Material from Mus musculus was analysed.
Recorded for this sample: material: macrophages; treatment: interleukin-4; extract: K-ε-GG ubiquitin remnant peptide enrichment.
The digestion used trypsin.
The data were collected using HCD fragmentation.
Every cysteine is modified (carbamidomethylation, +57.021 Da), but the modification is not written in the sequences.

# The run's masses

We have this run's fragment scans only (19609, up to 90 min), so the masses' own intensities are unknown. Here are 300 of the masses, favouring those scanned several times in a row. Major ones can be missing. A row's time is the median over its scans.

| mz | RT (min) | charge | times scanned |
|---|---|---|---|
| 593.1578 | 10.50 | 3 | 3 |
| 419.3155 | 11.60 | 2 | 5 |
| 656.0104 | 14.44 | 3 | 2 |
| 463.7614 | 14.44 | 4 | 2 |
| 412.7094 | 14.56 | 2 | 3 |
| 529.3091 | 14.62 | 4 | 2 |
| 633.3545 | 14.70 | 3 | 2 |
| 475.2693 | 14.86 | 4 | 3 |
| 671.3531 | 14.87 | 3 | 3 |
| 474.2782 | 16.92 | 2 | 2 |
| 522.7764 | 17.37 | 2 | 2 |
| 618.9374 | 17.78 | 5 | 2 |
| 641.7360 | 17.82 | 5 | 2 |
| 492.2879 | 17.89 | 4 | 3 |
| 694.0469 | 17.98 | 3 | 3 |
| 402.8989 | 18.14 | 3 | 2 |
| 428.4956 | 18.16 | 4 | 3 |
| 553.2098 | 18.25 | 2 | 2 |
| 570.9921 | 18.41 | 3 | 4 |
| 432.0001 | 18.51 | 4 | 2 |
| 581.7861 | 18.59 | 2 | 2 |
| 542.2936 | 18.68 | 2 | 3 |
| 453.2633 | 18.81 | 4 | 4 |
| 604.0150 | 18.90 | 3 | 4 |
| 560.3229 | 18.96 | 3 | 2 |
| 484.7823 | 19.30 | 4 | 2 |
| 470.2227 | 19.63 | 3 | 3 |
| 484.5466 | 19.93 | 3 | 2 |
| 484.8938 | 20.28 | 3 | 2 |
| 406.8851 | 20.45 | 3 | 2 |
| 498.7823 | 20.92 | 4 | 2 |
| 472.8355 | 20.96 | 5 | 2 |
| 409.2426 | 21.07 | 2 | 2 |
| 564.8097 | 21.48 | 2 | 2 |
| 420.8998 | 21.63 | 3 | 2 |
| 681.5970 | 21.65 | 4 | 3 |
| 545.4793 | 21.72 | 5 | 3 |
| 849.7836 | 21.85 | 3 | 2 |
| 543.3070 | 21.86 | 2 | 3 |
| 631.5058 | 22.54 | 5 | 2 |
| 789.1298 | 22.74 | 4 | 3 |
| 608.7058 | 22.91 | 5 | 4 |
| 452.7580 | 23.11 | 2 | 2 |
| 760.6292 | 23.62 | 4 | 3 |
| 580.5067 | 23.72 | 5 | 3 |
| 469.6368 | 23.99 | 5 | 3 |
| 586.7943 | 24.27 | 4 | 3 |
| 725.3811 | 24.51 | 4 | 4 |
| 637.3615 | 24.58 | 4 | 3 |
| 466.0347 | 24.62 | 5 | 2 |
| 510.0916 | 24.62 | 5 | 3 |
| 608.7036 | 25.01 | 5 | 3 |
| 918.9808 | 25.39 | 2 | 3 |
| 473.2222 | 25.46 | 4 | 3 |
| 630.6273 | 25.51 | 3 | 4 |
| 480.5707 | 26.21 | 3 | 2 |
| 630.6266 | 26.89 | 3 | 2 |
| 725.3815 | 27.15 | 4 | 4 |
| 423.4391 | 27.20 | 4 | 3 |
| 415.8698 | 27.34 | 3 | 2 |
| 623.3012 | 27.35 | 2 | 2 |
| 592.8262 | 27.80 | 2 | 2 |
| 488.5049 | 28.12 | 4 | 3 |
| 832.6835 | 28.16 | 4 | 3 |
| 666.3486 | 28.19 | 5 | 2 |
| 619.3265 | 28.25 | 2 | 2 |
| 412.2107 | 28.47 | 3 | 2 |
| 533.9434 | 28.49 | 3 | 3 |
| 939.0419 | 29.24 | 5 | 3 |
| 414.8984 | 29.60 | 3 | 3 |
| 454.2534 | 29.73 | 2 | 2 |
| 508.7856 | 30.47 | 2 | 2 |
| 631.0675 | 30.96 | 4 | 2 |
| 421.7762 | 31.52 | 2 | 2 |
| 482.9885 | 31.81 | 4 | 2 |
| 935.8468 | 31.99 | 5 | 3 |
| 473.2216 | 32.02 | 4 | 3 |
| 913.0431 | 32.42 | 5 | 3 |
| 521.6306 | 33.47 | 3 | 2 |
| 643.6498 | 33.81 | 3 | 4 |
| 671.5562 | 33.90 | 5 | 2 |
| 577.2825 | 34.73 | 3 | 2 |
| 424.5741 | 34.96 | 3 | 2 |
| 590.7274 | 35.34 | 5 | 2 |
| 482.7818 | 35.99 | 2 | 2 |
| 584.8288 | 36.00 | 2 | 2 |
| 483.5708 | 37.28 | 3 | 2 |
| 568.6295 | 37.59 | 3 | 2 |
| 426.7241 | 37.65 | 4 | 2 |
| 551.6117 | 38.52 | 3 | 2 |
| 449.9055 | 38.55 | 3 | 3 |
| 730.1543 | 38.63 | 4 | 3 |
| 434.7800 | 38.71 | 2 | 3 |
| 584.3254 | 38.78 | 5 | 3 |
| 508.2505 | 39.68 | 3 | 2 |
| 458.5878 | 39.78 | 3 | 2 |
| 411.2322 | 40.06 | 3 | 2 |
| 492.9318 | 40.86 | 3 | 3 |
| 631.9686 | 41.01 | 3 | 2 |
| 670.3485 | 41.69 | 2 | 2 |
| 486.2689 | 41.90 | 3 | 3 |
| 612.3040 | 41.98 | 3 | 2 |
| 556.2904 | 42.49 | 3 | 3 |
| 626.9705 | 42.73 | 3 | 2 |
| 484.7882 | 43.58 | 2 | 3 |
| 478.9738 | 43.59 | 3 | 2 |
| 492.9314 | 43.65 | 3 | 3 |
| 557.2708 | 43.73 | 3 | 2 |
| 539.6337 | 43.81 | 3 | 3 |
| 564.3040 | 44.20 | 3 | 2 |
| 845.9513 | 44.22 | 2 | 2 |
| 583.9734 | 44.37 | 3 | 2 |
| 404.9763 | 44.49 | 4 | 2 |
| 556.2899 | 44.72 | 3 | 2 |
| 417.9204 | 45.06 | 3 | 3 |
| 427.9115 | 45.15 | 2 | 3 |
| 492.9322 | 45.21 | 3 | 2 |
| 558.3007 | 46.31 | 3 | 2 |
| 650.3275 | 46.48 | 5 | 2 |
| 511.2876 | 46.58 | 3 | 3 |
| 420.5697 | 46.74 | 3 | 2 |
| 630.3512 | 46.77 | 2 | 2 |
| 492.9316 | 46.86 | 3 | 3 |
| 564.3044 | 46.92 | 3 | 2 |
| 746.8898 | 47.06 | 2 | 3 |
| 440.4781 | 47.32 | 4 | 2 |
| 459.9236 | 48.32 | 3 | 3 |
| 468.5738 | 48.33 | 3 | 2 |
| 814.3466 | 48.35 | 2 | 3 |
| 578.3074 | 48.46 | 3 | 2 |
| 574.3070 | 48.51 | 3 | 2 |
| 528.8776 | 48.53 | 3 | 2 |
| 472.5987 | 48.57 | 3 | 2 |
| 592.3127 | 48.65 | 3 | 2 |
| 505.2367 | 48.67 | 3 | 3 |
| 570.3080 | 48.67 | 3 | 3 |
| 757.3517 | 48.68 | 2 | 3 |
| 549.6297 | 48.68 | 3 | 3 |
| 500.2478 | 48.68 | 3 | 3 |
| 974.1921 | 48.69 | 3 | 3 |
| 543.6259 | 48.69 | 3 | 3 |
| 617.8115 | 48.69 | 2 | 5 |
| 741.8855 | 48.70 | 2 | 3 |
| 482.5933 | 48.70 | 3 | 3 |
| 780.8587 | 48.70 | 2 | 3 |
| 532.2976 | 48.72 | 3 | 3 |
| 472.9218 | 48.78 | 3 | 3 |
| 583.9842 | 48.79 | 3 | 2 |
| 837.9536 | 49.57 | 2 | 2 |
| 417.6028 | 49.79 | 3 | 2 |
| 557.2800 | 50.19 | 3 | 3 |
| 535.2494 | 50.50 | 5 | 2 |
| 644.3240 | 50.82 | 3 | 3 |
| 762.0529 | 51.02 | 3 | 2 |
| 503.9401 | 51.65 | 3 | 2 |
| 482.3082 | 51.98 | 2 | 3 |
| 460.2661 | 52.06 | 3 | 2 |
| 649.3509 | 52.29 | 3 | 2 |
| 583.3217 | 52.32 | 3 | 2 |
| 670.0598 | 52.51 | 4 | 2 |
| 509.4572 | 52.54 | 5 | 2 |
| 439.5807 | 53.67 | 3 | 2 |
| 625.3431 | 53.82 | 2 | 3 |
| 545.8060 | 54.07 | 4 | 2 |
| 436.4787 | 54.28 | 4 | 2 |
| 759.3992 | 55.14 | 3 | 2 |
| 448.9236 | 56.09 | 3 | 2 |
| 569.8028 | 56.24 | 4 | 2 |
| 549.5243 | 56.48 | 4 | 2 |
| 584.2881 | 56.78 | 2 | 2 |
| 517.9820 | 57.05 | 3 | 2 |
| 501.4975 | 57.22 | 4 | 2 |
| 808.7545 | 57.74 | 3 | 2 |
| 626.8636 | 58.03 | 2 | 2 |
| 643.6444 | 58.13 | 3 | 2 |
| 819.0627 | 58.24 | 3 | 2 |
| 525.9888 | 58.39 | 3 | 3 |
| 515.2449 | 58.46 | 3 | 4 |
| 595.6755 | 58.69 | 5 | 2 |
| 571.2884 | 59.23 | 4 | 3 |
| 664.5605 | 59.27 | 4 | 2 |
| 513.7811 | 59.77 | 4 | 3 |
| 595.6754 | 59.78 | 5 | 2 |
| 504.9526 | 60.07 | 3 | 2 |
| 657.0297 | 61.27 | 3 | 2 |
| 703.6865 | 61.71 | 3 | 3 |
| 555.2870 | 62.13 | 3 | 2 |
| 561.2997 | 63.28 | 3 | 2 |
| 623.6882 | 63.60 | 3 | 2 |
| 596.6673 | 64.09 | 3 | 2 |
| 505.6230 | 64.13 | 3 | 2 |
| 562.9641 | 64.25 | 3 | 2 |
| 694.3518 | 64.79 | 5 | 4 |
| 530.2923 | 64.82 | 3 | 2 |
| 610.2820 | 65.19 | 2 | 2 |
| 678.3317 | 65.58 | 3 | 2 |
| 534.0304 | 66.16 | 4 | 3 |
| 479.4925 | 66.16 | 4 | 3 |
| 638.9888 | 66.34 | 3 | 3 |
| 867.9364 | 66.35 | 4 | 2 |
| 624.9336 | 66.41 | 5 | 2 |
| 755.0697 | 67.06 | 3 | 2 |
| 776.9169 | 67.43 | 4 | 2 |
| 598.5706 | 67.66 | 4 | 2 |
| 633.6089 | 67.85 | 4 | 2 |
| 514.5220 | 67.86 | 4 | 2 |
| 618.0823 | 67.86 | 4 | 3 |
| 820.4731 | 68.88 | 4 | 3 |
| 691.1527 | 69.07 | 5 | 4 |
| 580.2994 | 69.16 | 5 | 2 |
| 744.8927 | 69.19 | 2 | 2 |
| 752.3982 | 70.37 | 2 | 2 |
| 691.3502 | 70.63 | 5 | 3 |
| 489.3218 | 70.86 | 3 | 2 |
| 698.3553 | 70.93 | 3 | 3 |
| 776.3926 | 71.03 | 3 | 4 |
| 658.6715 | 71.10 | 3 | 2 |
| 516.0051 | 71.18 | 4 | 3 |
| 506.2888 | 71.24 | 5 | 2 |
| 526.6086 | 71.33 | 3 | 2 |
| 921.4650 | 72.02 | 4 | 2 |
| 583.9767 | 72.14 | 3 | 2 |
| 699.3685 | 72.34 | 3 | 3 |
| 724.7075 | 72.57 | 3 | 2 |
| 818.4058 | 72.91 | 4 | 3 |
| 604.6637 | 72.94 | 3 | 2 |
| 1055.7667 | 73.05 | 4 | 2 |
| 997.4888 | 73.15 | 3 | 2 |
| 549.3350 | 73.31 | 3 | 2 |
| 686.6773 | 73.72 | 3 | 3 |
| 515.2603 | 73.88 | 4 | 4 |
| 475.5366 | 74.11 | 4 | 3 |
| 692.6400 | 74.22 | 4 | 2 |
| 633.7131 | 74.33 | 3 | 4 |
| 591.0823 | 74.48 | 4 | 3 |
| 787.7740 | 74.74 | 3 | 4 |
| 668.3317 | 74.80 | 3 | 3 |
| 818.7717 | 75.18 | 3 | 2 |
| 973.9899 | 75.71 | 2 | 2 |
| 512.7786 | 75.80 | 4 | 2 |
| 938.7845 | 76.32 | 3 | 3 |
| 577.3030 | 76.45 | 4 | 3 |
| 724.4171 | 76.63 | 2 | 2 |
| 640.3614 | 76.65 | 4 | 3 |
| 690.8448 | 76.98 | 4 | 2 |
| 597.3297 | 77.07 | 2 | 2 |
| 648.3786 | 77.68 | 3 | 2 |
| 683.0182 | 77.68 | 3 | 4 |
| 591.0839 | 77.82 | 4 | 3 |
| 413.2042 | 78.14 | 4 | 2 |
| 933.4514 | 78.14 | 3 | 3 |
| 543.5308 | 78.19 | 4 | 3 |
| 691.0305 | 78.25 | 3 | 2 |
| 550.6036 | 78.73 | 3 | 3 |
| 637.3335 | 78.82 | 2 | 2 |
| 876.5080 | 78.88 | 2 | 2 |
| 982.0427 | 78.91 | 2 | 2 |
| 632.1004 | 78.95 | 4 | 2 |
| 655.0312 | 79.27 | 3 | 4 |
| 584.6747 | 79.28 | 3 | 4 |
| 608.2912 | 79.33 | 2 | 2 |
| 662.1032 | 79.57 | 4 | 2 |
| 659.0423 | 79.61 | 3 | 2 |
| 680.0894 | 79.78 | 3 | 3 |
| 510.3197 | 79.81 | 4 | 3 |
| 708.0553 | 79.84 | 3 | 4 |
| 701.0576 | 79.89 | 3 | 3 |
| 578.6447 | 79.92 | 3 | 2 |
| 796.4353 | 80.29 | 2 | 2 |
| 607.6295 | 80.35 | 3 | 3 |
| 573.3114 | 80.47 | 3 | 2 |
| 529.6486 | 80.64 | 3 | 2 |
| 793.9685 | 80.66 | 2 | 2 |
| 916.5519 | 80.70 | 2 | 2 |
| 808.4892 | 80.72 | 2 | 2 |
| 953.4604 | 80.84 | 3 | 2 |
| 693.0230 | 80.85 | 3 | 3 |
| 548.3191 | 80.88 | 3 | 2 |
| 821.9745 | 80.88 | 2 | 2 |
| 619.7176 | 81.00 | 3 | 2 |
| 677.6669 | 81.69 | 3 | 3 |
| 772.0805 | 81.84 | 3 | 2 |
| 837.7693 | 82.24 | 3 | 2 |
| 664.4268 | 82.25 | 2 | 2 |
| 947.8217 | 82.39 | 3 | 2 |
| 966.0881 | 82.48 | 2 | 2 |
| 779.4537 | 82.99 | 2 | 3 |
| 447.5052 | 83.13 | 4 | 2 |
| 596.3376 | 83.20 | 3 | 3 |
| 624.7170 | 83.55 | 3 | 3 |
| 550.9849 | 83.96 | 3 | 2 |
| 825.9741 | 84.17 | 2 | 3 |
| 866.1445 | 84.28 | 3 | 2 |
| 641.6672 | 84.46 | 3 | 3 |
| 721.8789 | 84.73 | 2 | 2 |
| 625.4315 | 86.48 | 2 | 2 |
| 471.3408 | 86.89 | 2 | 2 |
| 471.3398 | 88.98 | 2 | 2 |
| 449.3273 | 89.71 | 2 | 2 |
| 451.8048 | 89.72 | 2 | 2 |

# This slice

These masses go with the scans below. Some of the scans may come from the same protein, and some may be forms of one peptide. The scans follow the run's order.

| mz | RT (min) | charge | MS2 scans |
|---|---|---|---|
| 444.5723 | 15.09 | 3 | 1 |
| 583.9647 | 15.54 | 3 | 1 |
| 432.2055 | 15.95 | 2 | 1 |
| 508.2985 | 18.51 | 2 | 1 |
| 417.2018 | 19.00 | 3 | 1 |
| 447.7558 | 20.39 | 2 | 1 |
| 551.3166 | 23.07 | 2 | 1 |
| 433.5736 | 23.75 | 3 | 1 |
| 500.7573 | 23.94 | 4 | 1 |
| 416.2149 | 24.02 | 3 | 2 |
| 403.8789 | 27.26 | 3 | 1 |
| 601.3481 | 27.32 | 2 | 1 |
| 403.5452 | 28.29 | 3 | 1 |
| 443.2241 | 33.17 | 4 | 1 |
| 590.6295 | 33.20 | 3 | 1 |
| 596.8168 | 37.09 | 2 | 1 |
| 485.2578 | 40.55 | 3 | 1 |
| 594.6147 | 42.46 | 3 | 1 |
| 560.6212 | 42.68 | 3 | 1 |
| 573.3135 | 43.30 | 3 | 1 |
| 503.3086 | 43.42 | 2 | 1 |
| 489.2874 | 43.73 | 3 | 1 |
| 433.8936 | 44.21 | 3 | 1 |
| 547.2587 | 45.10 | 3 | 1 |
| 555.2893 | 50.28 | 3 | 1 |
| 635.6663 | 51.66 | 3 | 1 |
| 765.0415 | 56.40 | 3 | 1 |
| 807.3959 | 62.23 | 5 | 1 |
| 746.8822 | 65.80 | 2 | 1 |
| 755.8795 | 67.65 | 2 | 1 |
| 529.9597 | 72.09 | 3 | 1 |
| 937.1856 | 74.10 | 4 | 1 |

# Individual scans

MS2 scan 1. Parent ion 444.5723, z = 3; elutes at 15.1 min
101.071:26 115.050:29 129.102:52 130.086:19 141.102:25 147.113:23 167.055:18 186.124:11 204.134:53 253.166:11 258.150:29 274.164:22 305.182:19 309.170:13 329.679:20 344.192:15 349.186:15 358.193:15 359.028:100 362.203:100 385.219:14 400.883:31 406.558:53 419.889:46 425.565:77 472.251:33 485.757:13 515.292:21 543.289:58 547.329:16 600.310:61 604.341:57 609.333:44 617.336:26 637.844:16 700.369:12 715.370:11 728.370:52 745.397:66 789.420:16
Sequence: IRDSAGQK[+114.0429]GTGK
Reliability: 0.99
Annotated peaks: {"immonium Q": 101.071, "y1-H2O": 129.102, "y1-NH3": 130.086, "y1": 147.113, "y2-H2O": 186.124, "y2": 204.134, "b2-NH3": 253.166, "y3": 305.182, "y4-H2O": 344.192, "y6-NH3++": 358.193, "y4": 362.203, "b3": 385.219, "b4": 472.251, "b8++": 485.757, "a5": 515.292, "b5": 543.289, "b6": 600.310, "y5": 604.341, "a7": 700.369, "y6-NH3": 715.370, "b7": 728.370, "y7": 789.420}

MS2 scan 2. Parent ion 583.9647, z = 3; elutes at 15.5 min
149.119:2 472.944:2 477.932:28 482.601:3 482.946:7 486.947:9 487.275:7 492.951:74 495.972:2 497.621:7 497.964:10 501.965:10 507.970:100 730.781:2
Sequence: none found

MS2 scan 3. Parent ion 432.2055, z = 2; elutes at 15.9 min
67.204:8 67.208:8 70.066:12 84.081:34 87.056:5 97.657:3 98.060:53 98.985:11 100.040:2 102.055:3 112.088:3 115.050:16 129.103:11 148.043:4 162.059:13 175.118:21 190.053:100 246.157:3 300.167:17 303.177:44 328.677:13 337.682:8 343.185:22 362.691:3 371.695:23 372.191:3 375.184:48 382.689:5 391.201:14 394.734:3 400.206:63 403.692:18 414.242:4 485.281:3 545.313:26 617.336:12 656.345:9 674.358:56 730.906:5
Sequence: unknown

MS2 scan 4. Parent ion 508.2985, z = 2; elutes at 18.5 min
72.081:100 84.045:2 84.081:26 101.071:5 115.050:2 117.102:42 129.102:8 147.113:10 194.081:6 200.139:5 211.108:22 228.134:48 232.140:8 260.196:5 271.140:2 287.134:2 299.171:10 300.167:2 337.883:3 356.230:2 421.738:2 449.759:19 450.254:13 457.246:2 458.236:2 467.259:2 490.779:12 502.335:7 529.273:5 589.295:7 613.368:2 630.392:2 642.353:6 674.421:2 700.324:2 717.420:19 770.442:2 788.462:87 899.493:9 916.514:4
Sequence: VQASQK[+114.0429]LK
Reliability: 0.99
Annotated peaks: {"immonium V": 72.081, "immonium Q-NH3": 84.045, "immonium K-NH3": 84.081, "immonium Q": 101.071, "y1-H2O": 129.102, "y1": 147.113, "a2": 200.139, "b2-NH3": 211.108, "b2": 228.134, "y2": 260.196, "internal-QAS": 287.134, "b3": 299.171, "internal-K[+114.0429]L": 356.230, "y7-H2O++": 449.759, "y7-NH3++": 450.254, "internal-SQK[+114.0429]": 458.236, "y3": 502.335, "internal-ASQK[+114.0429]": 529.273, "y4-NH3": 613.368, "y4": 630.392, "y5": 717.420, "y6": 788.462, "y7-NH3": 899.493, "y7": 916.514}

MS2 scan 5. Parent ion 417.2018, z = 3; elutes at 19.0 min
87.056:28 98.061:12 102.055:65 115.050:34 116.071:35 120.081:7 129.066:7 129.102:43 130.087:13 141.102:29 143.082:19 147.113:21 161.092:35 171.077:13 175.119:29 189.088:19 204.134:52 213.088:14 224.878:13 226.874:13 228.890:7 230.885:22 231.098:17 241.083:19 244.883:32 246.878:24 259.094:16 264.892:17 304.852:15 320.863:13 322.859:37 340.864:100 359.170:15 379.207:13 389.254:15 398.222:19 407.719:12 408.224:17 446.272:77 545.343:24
Sequence: STEEEEVK[+114.0429]GK
Reliability: 0.99
Annotated peaks: {"immonium E": 102.055, "y1-H2O": 129.102, "y1-NH3": 130.087, "y1": 147.113, "a2": 161.092, "b2-H2O": 171.077, "b2": 189.088, "y2": 204.134, "y3": 446.272, "y4": 545.343}

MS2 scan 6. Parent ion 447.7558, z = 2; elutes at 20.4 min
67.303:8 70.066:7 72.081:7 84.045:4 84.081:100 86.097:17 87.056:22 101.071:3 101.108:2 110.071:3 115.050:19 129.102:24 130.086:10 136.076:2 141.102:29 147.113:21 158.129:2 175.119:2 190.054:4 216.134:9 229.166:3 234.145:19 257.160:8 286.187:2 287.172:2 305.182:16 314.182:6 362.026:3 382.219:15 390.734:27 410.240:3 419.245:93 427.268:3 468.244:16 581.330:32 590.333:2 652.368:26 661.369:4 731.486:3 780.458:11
Sequence: K[+114.0429]ALYASK
Reliability: 0.99
Annotated peaks: {"immonium K-NH3": 84.081, "immonium L/I": 86.097, "immonium K": 101.108, "y1-H2O": 129.102, "y1-NH3": 130.086, "immonium Y": 136.076, "y1": 147.113, "y2-H2O": 216.134, "y2": 234.145, "a2": 286.187, "y3-H2O": 287.172, "y3": 305.182, "b2": 314.182, "b3-NH3": 410.240, "b3": 427.268, "y4": 468.244, "y5": 581.330, "b4": 590.333, "y6": 652.368, "b5": 661.369}

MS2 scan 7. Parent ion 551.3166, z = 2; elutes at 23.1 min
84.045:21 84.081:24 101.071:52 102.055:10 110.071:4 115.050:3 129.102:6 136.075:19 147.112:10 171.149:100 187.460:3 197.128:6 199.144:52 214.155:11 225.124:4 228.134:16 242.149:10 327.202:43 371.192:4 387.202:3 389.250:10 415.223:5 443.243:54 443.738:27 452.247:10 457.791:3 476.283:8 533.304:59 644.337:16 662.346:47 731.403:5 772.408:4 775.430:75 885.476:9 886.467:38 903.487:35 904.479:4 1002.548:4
Sequence: VVQLEGSK[+114.0429]K
Reliability: 0.99
Annotated peaks: {"immonium E-H2O": 84.045, "immonium K-NH3": 84.081, "immonium Q": 101.071, "immonium E": 102.055, "y1-H2O": 129.102, "y1": 147.112, "a2": 171.149, "b2": 199.144, "internal-QL-CO": 214.155, "internal-VQ": 228.134, "internal-QL": 242.149, "b3": 327.202, "internal-QLE": 371.192, "y2": 389.250, "y7-H2O++": 443.243, "y7-NH3++": 443.738, "y7++": 452.247, "y3": 476.283, "y4": 533.304, "y5-H2O": 644.337, "y5": 662.346, "y6": 775.430, "y7-H2O": 885.476, "y7-NH3": 886.467, "y7": 903.487, "y8": 1002.548}

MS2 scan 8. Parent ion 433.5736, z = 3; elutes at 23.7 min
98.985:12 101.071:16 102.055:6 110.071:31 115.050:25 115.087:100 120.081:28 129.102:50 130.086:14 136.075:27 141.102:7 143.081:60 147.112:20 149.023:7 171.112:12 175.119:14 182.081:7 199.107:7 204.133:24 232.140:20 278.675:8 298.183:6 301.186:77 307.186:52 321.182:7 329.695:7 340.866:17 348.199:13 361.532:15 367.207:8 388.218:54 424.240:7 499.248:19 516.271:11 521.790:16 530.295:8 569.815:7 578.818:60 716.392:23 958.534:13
Sequence: AAPTK[+114.0429]SLQSPGK
Reliability: 0.99
Annotated peaks: {"immonium Q": 101.071, "a2": 115.087, "y1-H2O": 129.102, "y1-NH3": 130.086, "b2": 143.081, "y1": 147.112, "internal-PT-CO": 171.112, "internal-PT": 199.107, "y2": 204.133, "y3": 301.186, "y4": 388.218, "y5-NH3": 499.248, "y5": 516.271, "y9++": 530.295, "y10-H2O++": 569.815, "y10++": 578.818, "y7": 716.392, "y8": 958.534}

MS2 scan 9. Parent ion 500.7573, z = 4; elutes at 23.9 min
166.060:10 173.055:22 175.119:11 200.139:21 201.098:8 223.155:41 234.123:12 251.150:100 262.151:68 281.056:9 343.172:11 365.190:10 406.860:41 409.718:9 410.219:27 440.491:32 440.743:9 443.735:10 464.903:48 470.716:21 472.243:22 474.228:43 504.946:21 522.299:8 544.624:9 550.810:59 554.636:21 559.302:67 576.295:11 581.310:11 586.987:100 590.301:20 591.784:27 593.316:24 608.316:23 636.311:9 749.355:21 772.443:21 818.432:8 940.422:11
Sequence: IHNVGSPLK[+114.0429]SQNHPDSR
Reliability: 0.99
Annotated peaks: {"y1": 175.119, "a2": 223.155, "b2": 251.150, "y2": 262.151, "b3": 365.190, "y11+++": 464.903, "y8++": 470.716, "y4": 474.228, "b6-H2O": 590.301, "y9++": 591.784, "b6": 608.316, "y8": 940.422}

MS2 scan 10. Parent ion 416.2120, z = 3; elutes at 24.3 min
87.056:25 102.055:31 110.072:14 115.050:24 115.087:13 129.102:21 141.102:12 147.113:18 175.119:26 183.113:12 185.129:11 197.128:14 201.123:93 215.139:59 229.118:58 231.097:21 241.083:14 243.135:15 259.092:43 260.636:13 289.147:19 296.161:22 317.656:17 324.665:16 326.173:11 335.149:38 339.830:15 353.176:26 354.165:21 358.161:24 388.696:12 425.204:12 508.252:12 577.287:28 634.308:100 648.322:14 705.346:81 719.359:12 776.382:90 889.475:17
Sequence: VEEIAAGK[+114.0429]CR
Reliability: 0.99
Annotated peaks: {"immonium E": 102.055, "y1": 175.119, "internal-IA": 185.129, "a2": 201.123, "internal-EI-CO": 215.139, "b2": 229.118, "internal-EE-CO": 231.097, "internal-EE-H2O": 241.083, "internal-EI": 243.135, "internal-EE": 259.092, "y3++": 289.147, "y4++": 317.656, "y2": 335.149, "y5++": 353.176, "b3": 358.161, "y6++": 388.696, "y3": 577.287, "y4": 634.308, "y5": 705.346, "y6": 776.382, "y7": 889.475}

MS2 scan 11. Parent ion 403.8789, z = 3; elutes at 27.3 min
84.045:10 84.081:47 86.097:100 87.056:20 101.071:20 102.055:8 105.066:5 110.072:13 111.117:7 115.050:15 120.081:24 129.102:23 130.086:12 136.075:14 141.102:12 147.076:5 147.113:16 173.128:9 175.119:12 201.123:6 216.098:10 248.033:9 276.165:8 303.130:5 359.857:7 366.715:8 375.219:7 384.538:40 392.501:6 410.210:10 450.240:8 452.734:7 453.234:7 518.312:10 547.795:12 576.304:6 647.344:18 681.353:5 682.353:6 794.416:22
Sequence: ISSQFEK[+114.0429]TR
Reliability: 0.99
Annotated peaks: {"immonium E-H2O": 84.045, "immonium L/I": 86.097, "immonium Q": 101.071, "immonium E": 102.055, "immonium F": 120.081, "a2": 173.128, "y1": 175.119, "b2": 201.123, "y2": 276.165, "internal-SSQ": 303.130, "y6-H2O++": 452.734, "y6-NH3++": 453.234, "y3": 518.312, "y4": 647.344, "y5": 794.416}

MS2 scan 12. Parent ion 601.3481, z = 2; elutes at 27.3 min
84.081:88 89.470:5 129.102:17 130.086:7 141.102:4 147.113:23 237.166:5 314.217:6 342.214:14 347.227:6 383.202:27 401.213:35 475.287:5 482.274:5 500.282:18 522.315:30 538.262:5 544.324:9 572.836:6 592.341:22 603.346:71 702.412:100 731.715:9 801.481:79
Sequence: GTK[+114.0429]VVGAQSLK
Reliability: 0.99
Annotated peaks: {"immonium K-NH3": 84.081, "y1-H2O": 129.102, "y1-NH3": 130.086, "y1": 147.113, "internal-K[+114.0429]V-CO": 314.217, "internal-K[+114.0429]V": 342.214, "y3": 347.227, "b3-H2O": 383.202, "b3": 401.213, "y4": 475.287, "b4-H2O": 482.274, "b4": 500.282, "y9++": 522.315, "y10++": 572.836, "p-H2O++": 592.341, "y6": 603.346, "y7": 702.412, "y8": 801.481}

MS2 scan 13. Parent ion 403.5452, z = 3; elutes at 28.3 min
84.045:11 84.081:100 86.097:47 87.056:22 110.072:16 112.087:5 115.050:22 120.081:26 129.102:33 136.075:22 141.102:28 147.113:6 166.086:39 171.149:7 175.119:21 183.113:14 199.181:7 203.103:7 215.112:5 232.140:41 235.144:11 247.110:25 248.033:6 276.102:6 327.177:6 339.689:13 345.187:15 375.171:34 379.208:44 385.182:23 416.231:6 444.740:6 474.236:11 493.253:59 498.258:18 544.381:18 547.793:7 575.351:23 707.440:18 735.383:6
Sequence: VM[+15.9949]QVK[+114.0429]NFGR
Reliability: 0.99
Annotated peaks: {"immonium Q-NH3": 84.045, "immonium N": 87.056, "immonium R-NH3": 112.087, "immonium F": 120.081, "y1": 175.119, "b2-CH4SO": 183.113, "y2-NH3": 215.112, "y2": 232.140, "b2": 247.110, "b3": 375.171, "y3": 379.208, "b4": 474.236, "y4": 493.253, "y5": 735.383}

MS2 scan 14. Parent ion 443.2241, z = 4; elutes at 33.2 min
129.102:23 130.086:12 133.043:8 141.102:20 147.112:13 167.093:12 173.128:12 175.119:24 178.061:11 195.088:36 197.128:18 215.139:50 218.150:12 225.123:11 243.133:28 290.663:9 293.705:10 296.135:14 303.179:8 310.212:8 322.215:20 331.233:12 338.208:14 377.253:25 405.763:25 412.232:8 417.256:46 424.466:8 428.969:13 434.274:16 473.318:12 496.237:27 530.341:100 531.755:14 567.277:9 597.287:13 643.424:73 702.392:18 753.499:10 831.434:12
Sequence: GHTVK[+114.0429]AACESFHLAK
Reliability: 0.99
Annotated peaks: {"y1-H2O": 129.102, "y1-NH3": 130.086, "immonium C(cam)": 133.043, "y1": 147.112, "a2": 167.093, "b2": 195.088, "y2": 218.150, "b3": 296.135, "y3": 331.233, "y14++++": 428.969, "y8++": 496.237, "y9++": 531.755, "y10++": 567.277, "y6": 702.392, "y7": 831.434}

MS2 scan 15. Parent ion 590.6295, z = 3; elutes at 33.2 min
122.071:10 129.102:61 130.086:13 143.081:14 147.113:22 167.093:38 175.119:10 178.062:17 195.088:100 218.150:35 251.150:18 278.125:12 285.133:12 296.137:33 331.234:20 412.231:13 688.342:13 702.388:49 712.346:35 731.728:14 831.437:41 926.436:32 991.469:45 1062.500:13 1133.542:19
Same neutral mass as scan 14, in a different charge state and at about the same time. Shared peaks include that scan's b2, b3, y1, y2, y3, y6 and y7.
Sequence: GHTVK[+114.0429]AACESFHLAK
Reliability: 0.99
Annotated peaks: {"y1-H2O": 129.102, "y1-NH3": 130.086, "internal-AA": 143.081, "y1": 147.113, "a2": 167.093, "b2": 195.088, "y2": 218.150, "internal-HL": 251.150, "b3-H2O": 278.125, "internal-FH": 285.133, "b3": 296.137, "y3": 331.234, "y11++": 688.342, "y6": 702.388, "y7": 831.437, "y8": 991.469, "y9": 1062.500, "y10": 1133.542}

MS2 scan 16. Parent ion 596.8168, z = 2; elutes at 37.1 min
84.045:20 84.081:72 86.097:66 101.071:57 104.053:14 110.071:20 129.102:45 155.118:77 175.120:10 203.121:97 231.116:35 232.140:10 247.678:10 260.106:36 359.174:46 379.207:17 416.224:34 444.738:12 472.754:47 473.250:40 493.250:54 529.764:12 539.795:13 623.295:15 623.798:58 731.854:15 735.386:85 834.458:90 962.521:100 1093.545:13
Against scan 13, this peptide measures about 15.99 Da lighter. The peaks in common include scan 13's y1, y2, y3, y4 and y5. Moved by the same mass: that scan's b2 to 231.116, b3 to 359.174.
Sequence: VMQVK[+114.0429]NFGR
Reliability: 0.99
Annotated peaks: {"immonium Q-NH3": 84.045, "immonium Q": 101.071, "immonium M": 104.053, "y1": 175.120, "a2": 203.121, "b2": 231.116, "y2": 232.140, "internal-MQ": 260.106, "b3": 359.174, "y3": 379.207, "y7-NH3++": 473.250, "y4": 493.250, "y5": 735.386, "y6": 834.458, "y7": 962.521, "y8": 1093.545}

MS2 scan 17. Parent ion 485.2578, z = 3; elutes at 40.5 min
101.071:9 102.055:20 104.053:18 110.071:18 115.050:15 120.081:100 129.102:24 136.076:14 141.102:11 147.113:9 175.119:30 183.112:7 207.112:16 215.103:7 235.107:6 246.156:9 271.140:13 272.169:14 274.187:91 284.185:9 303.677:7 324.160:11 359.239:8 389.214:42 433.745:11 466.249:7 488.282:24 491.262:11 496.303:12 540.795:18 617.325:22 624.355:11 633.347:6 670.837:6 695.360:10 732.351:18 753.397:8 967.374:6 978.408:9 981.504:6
Sequence: MK[+114.0429]VDLEQHLAR
Reliability: 0.99
Annotated peaks: {"immonium Q": 101.071, "immonium E": 102.055, "immonium M": 104.053, "immonium H": 110.071, "y1": 175.119, "y2": 246.156, "y3": 359.239, "y7++": 433.745, "y8++": 491.262, "y4": 496.303, "y9++": 540.795, "y5": 624.355, "y6": 753.397, "y8": 981.504}

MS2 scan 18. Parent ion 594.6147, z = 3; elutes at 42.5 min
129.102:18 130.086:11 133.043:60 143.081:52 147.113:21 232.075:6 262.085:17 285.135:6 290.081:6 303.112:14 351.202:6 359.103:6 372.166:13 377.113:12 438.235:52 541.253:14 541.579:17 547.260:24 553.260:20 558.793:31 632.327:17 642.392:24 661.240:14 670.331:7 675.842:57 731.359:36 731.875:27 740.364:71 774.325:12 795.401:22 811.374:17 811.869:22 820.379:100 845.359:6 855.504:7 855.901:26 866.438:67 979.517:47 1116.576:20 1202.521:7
Sequence: AACESFHLAK[+114.0429]DSGFK
Reliability: 0.99
Annotated peaks: {"y1-H2O": 129.102, "y1-NH3": 130.086, "immonium C(cam)": 133.043, "b2": 143.081, "y1": 147.113, "internal-AC": 232.075, "internal-CE-CO": 262.085, "internal-FH": 285.135, "internal-CE": 290.081, "b3": 303.112, "y3": 351.202, "internal-CES-H2O": 359.103, "internal-SFH": 372.166, "internal-CES": 377.113, "y4": 438.235, "y5": 553.260, "y9++": 558.793, "y10++": 632.327, "y11++": 675.842, "y12-H2O++": 731.359, "y12++": 740.364, "y6": 795.401, "y13-H2O++": 811.374, "y13-NH3++": 811.869, "y13++": 820.379, "y14++": 855.901, "y7": 866.438, "y8": 979.517, "y9": 1116.576}

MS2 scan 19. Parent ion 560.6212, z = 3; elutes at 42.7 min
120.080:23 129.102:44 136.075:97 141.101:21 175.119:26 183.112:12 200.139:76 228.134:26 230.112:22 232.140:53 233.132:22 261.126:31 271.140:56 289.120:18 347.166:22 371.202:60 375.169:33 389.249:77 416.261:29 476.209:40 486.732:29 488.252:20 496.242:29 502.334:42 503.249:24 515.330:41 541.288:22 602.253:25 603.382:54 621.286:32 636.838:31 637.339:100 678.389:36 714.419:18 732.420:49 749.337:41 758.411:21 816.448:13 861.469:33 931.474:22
Sequence: NLM[+15.9949]IETTEETIK[+114.0429]K
Reliability: 0.95
Annotated peaks: {"y1-H2O": 129.102, "a2": 200.139, "b2": 228.134, "b3": 375.169, "y2": 389.249, "b4": 488.252, "y3": 502.334, "internal-LM[+15.9949]IE": 503.249, "y4": 603.382, "y5-H2O": 714.419, "y5": 732.420, "y6": 861.469}

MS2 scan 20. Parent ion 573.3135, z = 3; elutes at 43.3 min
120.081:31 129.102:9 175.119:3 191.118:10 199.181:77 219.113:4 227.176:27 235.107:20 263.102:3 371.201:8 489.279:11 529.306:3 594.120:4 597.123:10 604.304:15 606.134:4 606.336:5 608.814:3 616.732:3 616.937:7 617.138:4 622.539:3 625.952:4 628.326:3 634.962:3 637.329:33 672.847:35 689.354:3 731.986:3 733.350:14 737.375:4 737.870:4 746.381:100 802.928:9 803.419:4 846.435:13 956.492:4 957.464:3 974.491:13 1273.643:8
Sequence: LLFQELQSM[+15.9949]NIIPR
Reliability: 0.65
Also possible: other, probability 0.35
Annotated peaks: {"immonium F": 120.081, "y1": 175.119, "a2": 199.181, "b2": 227.176, "y10++": 608.814, "y11++": 672.847, "y12-H2O++": 737.375, "y12-NH3++": 737.870, "y12++": 746.381, "y13++": 802.928, "y7": 846.435, "y8-H2O": 956.492, "y8-NH3": 957.464, "y8": 974.491}

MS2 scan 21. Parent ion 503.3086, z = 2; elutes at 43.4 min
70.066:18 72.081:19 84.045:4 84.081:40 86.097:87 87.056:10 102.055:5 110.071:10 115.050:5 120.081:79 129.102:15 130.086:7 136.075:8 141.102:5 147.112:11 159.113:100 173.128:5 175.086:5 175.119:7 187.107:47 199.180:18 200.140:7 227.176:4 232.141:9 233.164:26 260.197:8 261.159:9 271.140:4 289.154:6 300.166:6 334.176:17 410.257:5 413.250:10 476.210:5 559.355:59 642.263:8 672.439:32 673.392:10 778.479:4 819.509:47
Sequence: SVFLGK[+114.0429]IK
Reliability: 0.99
Annotated peaks: {"immonium V": 72.081, "immonium K-NH3": 84.081, "immonium L/I": 86.097, "immonium F": 120.081, "y1-H2O": 129.102, "y1-NH3": 130.086, "y1": 147.112, "a2": 159.113, "b2": 187.107, "internal-FL-CO": 233.164, "y2": 260.197, "internal-FL": 261.159, "internal-GK[+114.0429]": 300.166, "b3": 334.176, "y6++": 410.257, "internal-LGK[+114.0429]": 413.250, "y4": 559.355, "y5": 672.439, "y6": 819.509}

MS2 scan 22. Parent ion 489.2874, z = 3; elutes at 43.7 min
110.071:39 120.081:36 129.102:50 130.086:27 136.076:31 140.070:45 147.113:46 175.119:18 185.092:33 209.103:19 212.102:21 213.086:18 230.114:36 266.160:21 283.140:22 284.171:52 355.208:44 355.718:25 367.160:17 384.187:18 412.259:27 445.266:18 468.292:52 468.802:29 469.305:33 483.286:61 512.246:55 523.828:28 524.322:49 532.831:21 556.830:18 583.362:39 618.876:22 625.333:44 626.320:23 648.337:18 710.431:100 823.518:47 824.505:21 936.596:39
Sequence: QTATQLLK[+114.0429]LAHK
Reliability: 0.99
Annotated peaks: {"immonium H": 110.071, "y1-H2O": 129.102, "y1-NH3": 130.086, "y1": 147.113, "internal-AH": 209.103, "b2-H2O": 212.102, "b2-NH3": 213.086, "b2": 230.114, "y2-H2O": 266.160, "b3-H2O": 283.140, "y2": 284.171, "y3": 355.208, "y5++": 355.718, "b4-H2O": 384.187, "y6++": 412.259, "y4": 468.292, "y7++": 468.802, "y7++ iso1": 469.305, "p-H2O+++": 483.286, "b5-H2O": 512.246, "y8-NH3++": 524.322, "y8++": 532.831, "y9++": 583.362, "y10++": 618.876, "b6-H2O": 625.333, "b6-NH3": 626.320, "y5": 710.431, "y6": 823.518, "y7": 936.596}

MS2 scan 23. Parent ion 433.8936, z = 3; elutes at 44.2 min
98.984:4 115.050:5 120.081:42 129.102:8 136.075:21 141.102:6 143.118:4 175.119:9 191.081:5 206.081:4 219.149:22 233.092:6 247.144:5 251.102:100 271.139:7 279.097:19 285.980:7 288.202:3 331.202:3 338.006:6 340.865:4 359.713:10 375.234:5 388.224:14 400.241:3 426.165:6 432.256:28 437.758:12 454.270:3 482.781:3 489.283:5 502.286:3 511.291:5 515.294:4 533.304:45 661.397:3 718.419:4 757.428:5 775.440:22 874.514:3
Sequence: DYFVK[+114.0429]TGSIR
Reliability: 0.99
Annotated peaks: {"immonium F": 120.081, "immonium Y": 136.075, "y1": 175.119, "internal-FV-CO": 219.149, "internal-FV": 247.144, "a2": 251.102, "b2": 279.097, "y2": 288.202, "y3": 375.234, "y6++": 388.224, "b3": 426.165, "y4": 432.256, "y7++": 437.758, "internal-FVK[+114.0429]": 489.283, "y8-H2O++": 502.286, "y8++": 511.291, "y5-H2O": 515.294, "y5": 533.304, "y6-H2O": 757.428, "y6": 775.440, "y7": 874.514}

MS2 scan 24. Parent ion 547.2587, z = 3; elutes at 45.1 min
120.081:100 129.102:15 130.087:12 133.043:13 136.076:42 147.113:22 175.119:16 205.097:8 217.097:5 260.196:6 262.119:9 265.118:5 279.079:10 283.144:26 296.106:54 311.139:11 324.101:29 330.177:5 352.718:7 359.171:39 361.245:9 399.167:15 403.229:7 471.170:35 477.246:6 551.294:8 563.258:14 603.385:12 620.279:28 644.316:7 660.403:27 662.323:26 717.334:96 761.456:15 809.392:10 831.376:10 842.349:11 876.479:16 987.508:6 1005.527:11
Sequence: K[+114.0429]SFGQFNPGCVER
Reliability: 0.99
Annotated peaks: {"immonium F": 120.081, "immonium C(cam)": 133.043, "y1": 175.119, "internal-FG": 205.097, "internal-FN": 262.119, "b2": 330.177, "y6++": 359.171, "y3": 403.229, "b3": 477.246, "y4": 563.258, "y5": 620.279, "b5-H2O": 644.316, "b5": 662.323, "y6": 717.334, "b6": 809.392, "y7": 831.376}

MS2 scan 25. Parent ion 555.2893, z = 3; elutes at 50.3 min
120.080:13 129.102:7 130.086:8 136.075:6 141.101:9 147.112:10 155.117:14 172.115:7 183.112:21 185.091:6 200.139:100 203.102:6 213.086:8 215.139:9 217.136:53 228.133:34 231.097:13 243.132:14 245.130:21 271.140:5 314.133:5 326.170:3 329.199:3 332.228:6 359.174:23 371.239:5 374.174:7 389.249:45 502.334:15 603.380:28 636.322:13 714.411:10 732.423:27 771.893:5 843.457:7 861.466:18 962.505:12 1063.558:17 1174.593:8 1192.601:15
Compared with scan 19, the neutral mass is about 16.00 Da lighter. The peaks in common include scan 19's b2, y2, y3, y4, y5 and y6. Moved by the same mass: that scan's b3 to 359.174.
Sequence: NLMIETTEETIK[+114.0429]K
Reliability: 0.99
Annotated peaks: {"y1-H2O": 129.102, "y1-NH3": 130.086, "y1": 147.112, "internal-TT-H2O": 185.091, "a2": 200.139, "internal-TT": 203.102, "internal-ET-H2O": 213.086, "internal-TI": 215.139, "internal-LM-CO": 217.136, "b2": 228.133, "internal-ET": 231.097, "internal-IE": 243.132, "internal-LM": 245.130, "b3": 359.174, "y2-H2O": 371.239, "internal-MIE": 374.174, "y2": 389.249, "y3": 502.334, "y4": 603.380, "y5-H2O": 714.411, "y5": 732.423, "y6-H2O": 843.457, "y6": 861.466, "y7": 962.505, "y8": 1063.558, "y9-H2O": 1174.593, "y9": 1192.601}

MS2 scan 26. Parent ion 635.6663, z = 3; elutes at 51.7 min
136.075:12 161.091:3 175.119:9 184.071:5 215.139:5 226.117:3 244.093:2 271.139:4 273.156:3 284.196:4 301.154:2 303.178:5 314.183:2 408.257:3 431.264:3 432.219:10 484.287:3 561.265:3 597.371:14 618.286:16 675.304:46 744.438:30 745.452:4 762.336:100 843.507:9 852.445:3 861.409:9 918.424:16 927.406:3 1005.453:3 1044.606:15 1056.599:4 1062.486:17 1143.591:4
Sequence: AK[+114.0429]GILFVGSGVSGGEEGAR
Reliability: 0.99
Annotated peaks: {"y1": 175.119, "internal-GGE": 244.093, "internal-GIL": 284.196, "y3": 303.178, "b2": 314.183, "internal-GILF": 431.264, "y4": 432.219, "b4": 484.287, "y5": 561.265, "b5": 597.371, "y6": 618.286, "y7": 675.304, "b6": 744.438, "y8": 762.336, "b7": 843.507, "y9": 861.409, "y10": 918.424, "y11": 1005.453, "y12": 1062.486}

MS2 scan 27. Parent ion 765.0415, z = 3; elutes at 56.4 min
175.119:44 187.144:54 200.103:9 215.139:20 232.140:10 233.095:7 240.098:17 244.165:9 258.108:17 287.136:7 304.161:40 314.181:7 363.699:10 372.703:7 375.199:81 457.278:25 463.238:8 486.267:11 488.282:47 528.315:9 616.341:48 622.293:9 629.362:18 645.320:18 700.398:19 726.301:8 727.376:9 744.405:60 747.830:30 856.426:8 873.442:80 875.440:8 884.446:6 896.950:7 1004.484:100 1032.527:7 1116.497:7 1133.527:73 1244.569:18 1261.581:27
Sequence: TLK[+114.0429]ATASSSAQEMEQQLAER
Reliability: 0.99
Annotated peaks: {"y1": 175.119, "a2": 187.144, "internal-AQ": 200.103, "b2": 215.139, "internal-QE-H2O": 240.098, "internal-QE": 258.108, "y2-NH3": 287.136, "y2": 304.161, "internal-K[+114.0429]A": 314.181, "y6-H2O++": 363.699, "y6++": 372.703, "y3": 375.199, "b3": 457.278, "internal-K[+114.0429]ATA": 486.267, "y4": 488.282, "b4": 528.315, "y5": 616.341, "y10-H2O++": 622.293, "b5": 629.362, "b12++": 645.320, "b6": 700.398, "y6-NH3": 727.376, "y6": 744.405, "y7": 873.442, "y8": 1004.484, "b10": 1032.527, "y9-NH3": 1116.497, "y9": 1133.527, "y10": 1261.581}

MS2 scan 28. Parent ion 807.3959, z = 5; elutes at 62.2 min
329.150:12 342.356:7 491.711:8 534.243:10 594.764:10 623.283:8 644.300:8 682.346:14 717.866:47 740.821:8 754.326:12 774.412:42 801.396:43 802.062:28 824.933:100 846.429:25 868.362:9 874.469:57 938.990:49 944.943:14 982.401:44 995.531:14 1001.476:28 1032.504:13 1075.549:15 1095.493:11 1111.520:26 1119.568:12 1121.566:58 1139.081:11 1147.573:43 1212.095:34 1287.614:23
Sequence: EDAVHAMNNLNGTELEGSCLEVTLAK[+114.0429]PVDKEQYSR isolated at M+1
Reliability: 0.65
Also possible: EDAVHAMNNLN[+0.9840]GTELEGSCLEVTLAK[+114.0429]PVDKEQYSR, probability 0.25
A deamidated peptide is hard to tell from a heavier isotope of the unmodified one.
Annotated peaks (best match): {"b9++": 491.711, "b6": 623.283, "y10++": 682.346, "y11++": 717.866, "b7": 754.326, "y12++": 774.412, "y13++": 824.933, "b8": 868.362, "y14++": 874.469, "y15++": 938.990, "b9": 982.401, "y16++": 995.531, "y17++": 1075.549, "b10": 1095.493, "y9": 1121.566, "y19++": 1147.573, "y20++": 1212.095}

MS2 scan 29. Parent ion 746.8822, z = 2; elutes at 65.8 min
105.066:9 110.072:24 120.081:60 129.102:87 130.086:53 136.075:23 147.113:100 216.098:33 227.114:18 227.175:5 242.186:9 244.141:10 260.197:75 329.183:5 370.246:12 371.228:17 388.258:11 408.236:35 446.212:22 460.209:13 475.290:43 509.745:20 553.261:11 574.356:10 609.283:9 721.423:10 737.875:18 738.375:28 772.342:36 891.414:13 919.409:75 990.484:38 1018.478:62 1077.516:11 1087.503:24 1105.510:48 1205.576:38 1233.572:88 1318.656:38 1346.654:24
Sequence: SRFW[+31.9898]YFVSQLK
Reliability: 0.90
Annotated peaks: {"immonium F": 120.081, "y1-H2O": 129.102, "y1-NH3": 130.086, "immonium Y": 136.075, "y1": 147.113, "internal-SQ": 216.098, "b2-NH3": 227.114, "y2-H2O": 242.186, "b2": 244.141, "y2": 260.197, "internal-SQL": 329.183, "y3-H2O": 370.246, "y3-NH3": 371.228, "y3": 388.258, "b6++": 460.209, "y4": 475.290, "b7++": 509.745, "b8++": 553.261, "y5": 574.356, "b4": 609.283, "y6": 721.423, "p-H2O++": 737.875, "p-NH3++": 738.375, "b5": 772.342, "a6": 891.414, "b6": 919.409, "a7": 990.484, "b7": 1018.478, "a8": 1077.516, "b8-H2O": 1087.503, "b8": 1105.510, "a9": 1205.576, "b9": 1233.572, "a10": 1318.656, "b10": 1346.654}

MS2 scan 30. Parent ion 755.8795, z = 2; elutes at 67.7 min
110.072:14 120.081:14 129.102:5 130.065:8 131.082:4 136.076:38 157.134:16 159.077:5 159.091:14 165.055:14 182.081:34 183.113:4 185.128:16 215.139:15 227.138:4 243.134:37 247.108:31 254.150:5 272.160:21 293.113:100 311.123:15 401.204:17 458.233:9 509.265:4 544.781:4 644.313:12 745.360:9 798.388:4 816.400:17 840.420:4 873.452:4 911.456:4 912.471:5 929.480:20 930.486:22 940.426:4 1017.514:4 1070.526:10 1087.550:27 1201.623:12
Sequence: GTGK[+114.0429]WTAISALEY
Reliability: 0.99
Annotated peaks: {"a2": 131.082, "immonium Y": 136.076, "internal-AI-CO": 157.134, "b2": 159.077, "immonium W": 159.091, "y1": 182.081, "internal-AI": 185.128, "internal-LE-CO": 215.139, "internal-LE": 243.134, "internal-AIS-H2O": 254.150, "internal-AIS": 272.160, "y2-H2O": 293.113, "y2": 311.123, "internal-SALE": 401.204, "b4": 458.233, "b5": 644.313, "b6": 745.360, "b7-H2O": 798.388, "b7": 816.400, "b8": 929.480, "b8 iso1": 930.486, "b10-NH3": 1070.526, "b10": 1087.550}

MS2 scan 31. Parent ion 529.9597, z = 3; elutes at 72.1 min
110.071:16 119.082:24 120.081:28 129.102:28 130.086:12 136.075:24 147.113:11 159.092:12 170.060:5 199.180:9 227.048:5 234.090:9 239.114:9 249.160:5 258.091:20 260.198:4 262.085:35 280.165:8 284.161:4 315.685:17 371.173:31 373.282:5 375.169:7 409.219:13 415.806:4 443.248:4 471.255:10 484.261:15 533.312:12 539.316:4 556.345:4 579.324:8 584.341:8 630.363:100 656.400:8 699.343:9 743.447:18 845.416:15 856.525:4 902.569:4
Sequence: TCLDK[+114.0429]LLPCLLK
Reliability: 0.99
Annotated peaks: {"y1-H2O": 129.102, "y1-NH3": 130.086, "y1": 147.113, "a2": 234.090, "internal-PC": 258.091, "y2": 260.198, "b2": 262.085, "y5++": 315.685, "internal-LPC": 371.173, "y3": 373.282, "b3": 375.169, "internal-LDK[+114.0429]": 471.255, "internal-LLPC": 484.261, "y4": 533.312, "internal-LDK[+114.0429]L": 584.341, "y5": 630.363, "y6": 743.447, "b6": 845.416, "y7": 856.525}

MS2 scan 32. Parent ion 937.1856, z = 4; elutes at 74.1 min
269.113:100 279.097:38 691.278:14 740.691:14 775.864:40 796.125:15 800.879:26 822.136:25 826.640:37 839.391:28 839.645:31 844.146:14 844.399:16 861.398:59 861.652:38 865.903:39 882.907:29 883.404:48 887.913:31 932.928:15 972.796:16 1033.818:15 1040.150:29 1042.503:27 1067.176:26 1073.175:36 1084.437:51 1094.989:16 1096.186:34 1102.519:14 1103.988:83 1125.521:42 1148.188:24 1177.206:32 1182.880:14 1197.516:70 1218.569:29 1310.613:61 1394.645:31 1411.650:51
Sequence: DYFGAHTYELLTKPGEFIHTNWTGHGGSVSSSSY
Reliability: 0.90
Annotated peaks: {"y2": 269.113, "b2": 279.097, "b6": 691.278, "b19+++": 740.691, "p-NH3++++": 932.928, "b25+++": 972.796, "b9": 1084.437, "y21-H2O++": 1094.989, "y21++": 1103.988, "b10": 1197.516, "y23++": 1218.569, "b11": 1310.613, "b12": 1411.650}

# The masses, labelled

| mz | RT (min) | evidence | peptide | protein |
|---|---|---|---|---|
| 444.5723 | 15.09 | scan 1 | IRDSAGQK[+114.0429]GTGK | Pgd |
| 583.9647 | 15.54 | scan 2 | unlabelled | - |
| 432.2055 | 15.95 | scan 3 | unlabelled | - |
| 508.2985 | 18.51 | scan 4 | VQASQK[+114.0429]LK | Pgd |
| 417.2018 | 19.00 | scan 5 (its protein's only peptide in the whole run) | STEEEEVK[+114.0429]GK | Tatdn2 (rests on one peptide) |
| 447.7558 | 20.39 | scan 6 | K[+114.0429]ALYASK | Pgd |
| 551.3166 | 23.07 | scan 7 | VVQLEGSK[+114.0429]K | Pgd |
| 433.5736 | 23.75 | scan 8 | AAPTK[+114.0429]SLQSPGK | Il4r |
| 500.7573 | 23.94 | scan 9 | IHNVGSPLK[+114.0429]SQNHPDSR | Msh6 |
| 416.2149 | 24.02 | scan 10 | VEEIAAGK[+114.0429]CR | Rpl18a |
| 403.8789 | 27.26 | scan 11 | ISSQFEK[+114.0429]TR | Polr3b |
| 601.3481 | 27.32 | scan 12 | GTK[+114.0429]VVGAQSLK | Pgd |
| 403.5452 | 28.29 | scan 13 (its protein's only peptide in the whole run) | VM[+15.9949]QVK[+114.0429]NFGR | Mfap1a (rests on one peptide) |
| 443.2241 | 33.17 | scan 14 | GHTVK[+114.0429]AACESFHLAK | Elp3 |
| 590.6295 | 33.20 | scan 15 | GHTVK[+114.0429]AACESFHLAK | Elp3 |
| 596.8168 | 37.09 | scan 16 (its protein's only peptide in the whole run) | VMQVK[+114.0429]NFGR | Mfap1a (rests on one peptide) |
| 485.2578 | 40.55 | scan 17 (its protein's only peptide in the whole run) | MK[+114.0429]VDLEQHLAR | Ttyh2 (rests on one peptide) |
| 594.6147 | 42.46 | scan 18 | AACESFHLAK[+114.0429]DSGFK | Elp3 |
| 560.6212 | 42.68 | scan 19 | NLM[+15.9949]IETTEETIK[+114.0429]K | Rbm47 |
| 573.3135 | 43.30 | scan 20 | LLFQELQSM[+15.9949]NIIPR (uncertain) | Polr3b, if the peptide is right |
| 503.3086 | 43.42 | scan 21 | SVFLGK[+114.0429]IK | Pgd |
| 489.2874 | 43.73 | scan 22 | QTATQLLK[+114.0429]LAHK | Rpl7a |
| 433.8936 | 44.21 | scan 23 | DYFVK[+114.0429]TGSIR | Rbm47 |
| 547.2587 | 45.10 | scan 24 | K[+114.0429]SFGQFNPGCVER | Rbm47 |
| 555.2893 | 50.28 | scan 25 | NLMIETTEETIK[+114.0429]K | Rbm47 |
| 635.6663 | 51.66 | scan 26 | AK[+114.0429]GILFVGSGVSGGEEGAR | Pgd |
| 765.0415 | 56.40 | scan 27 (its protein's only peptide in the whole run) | TLK[+114.0429]ATASSSAQEMEQQLAER | Cops7b (rests on one peptide) |
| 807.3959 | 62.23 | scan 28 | EDAVHAMNNLNGTELEGSCLEVTLAK[+114.0429]PVDKEQYSR isolated at M+1 (uncertain) | Rbm47 |
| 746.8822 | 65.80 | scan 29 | SRFW[+31.9898]YFVSQLK | Rpl18a |
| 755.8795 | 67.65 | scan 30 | GTGK[+114.0429]WTAISALEY | Pgd |
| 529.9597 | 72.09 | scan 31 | TCLDK[+114.0429]LLPCLLK | Il4r |
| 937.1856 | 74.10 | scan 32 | DYFGAHTYELLTKPGEFIHTNWTGHGGSVSSSSY | Pgd |

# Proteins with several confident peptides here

- Scans 1, 4, 6, 7, 12, 21, 26, 30 and 32: 9 peptides of 6-phosphogluconate dehydrogenase, decarboxylating (Pgd, Q9DCD0). These scans cover residues 49-59, 118-136, 254-274, 298-305, 309-317, 325-331, 370-377 and 448-481 of its 483 residues.
- Scans 8 and 31: 2 peptides of Interleukin-4 receptor subunit alpha (Il4r, P16382). These scans cover residues 305-316 and 328-339 of its 810 residues.
- Scans 10 and 29: 2 peptides of Large ribosomal subunit protein eL20 (Rpl18a, P62717). These scans cover residues 42-52 and 129-138 of its 176 residues.
- Scans 14, 15 and 18: 2 peptides of Elongator complex protein 3 (Elp3, Q9CZX0). These scans cover residues 261-280 of its 547 residues.
- Scans 19, 23, 24, 25 and 28: 4 peptides of RNA-binding protein 47 (Rbm47, Q91WT8). These scans cover residues 252-276, 292-326 and 372-381 of its 590 residues.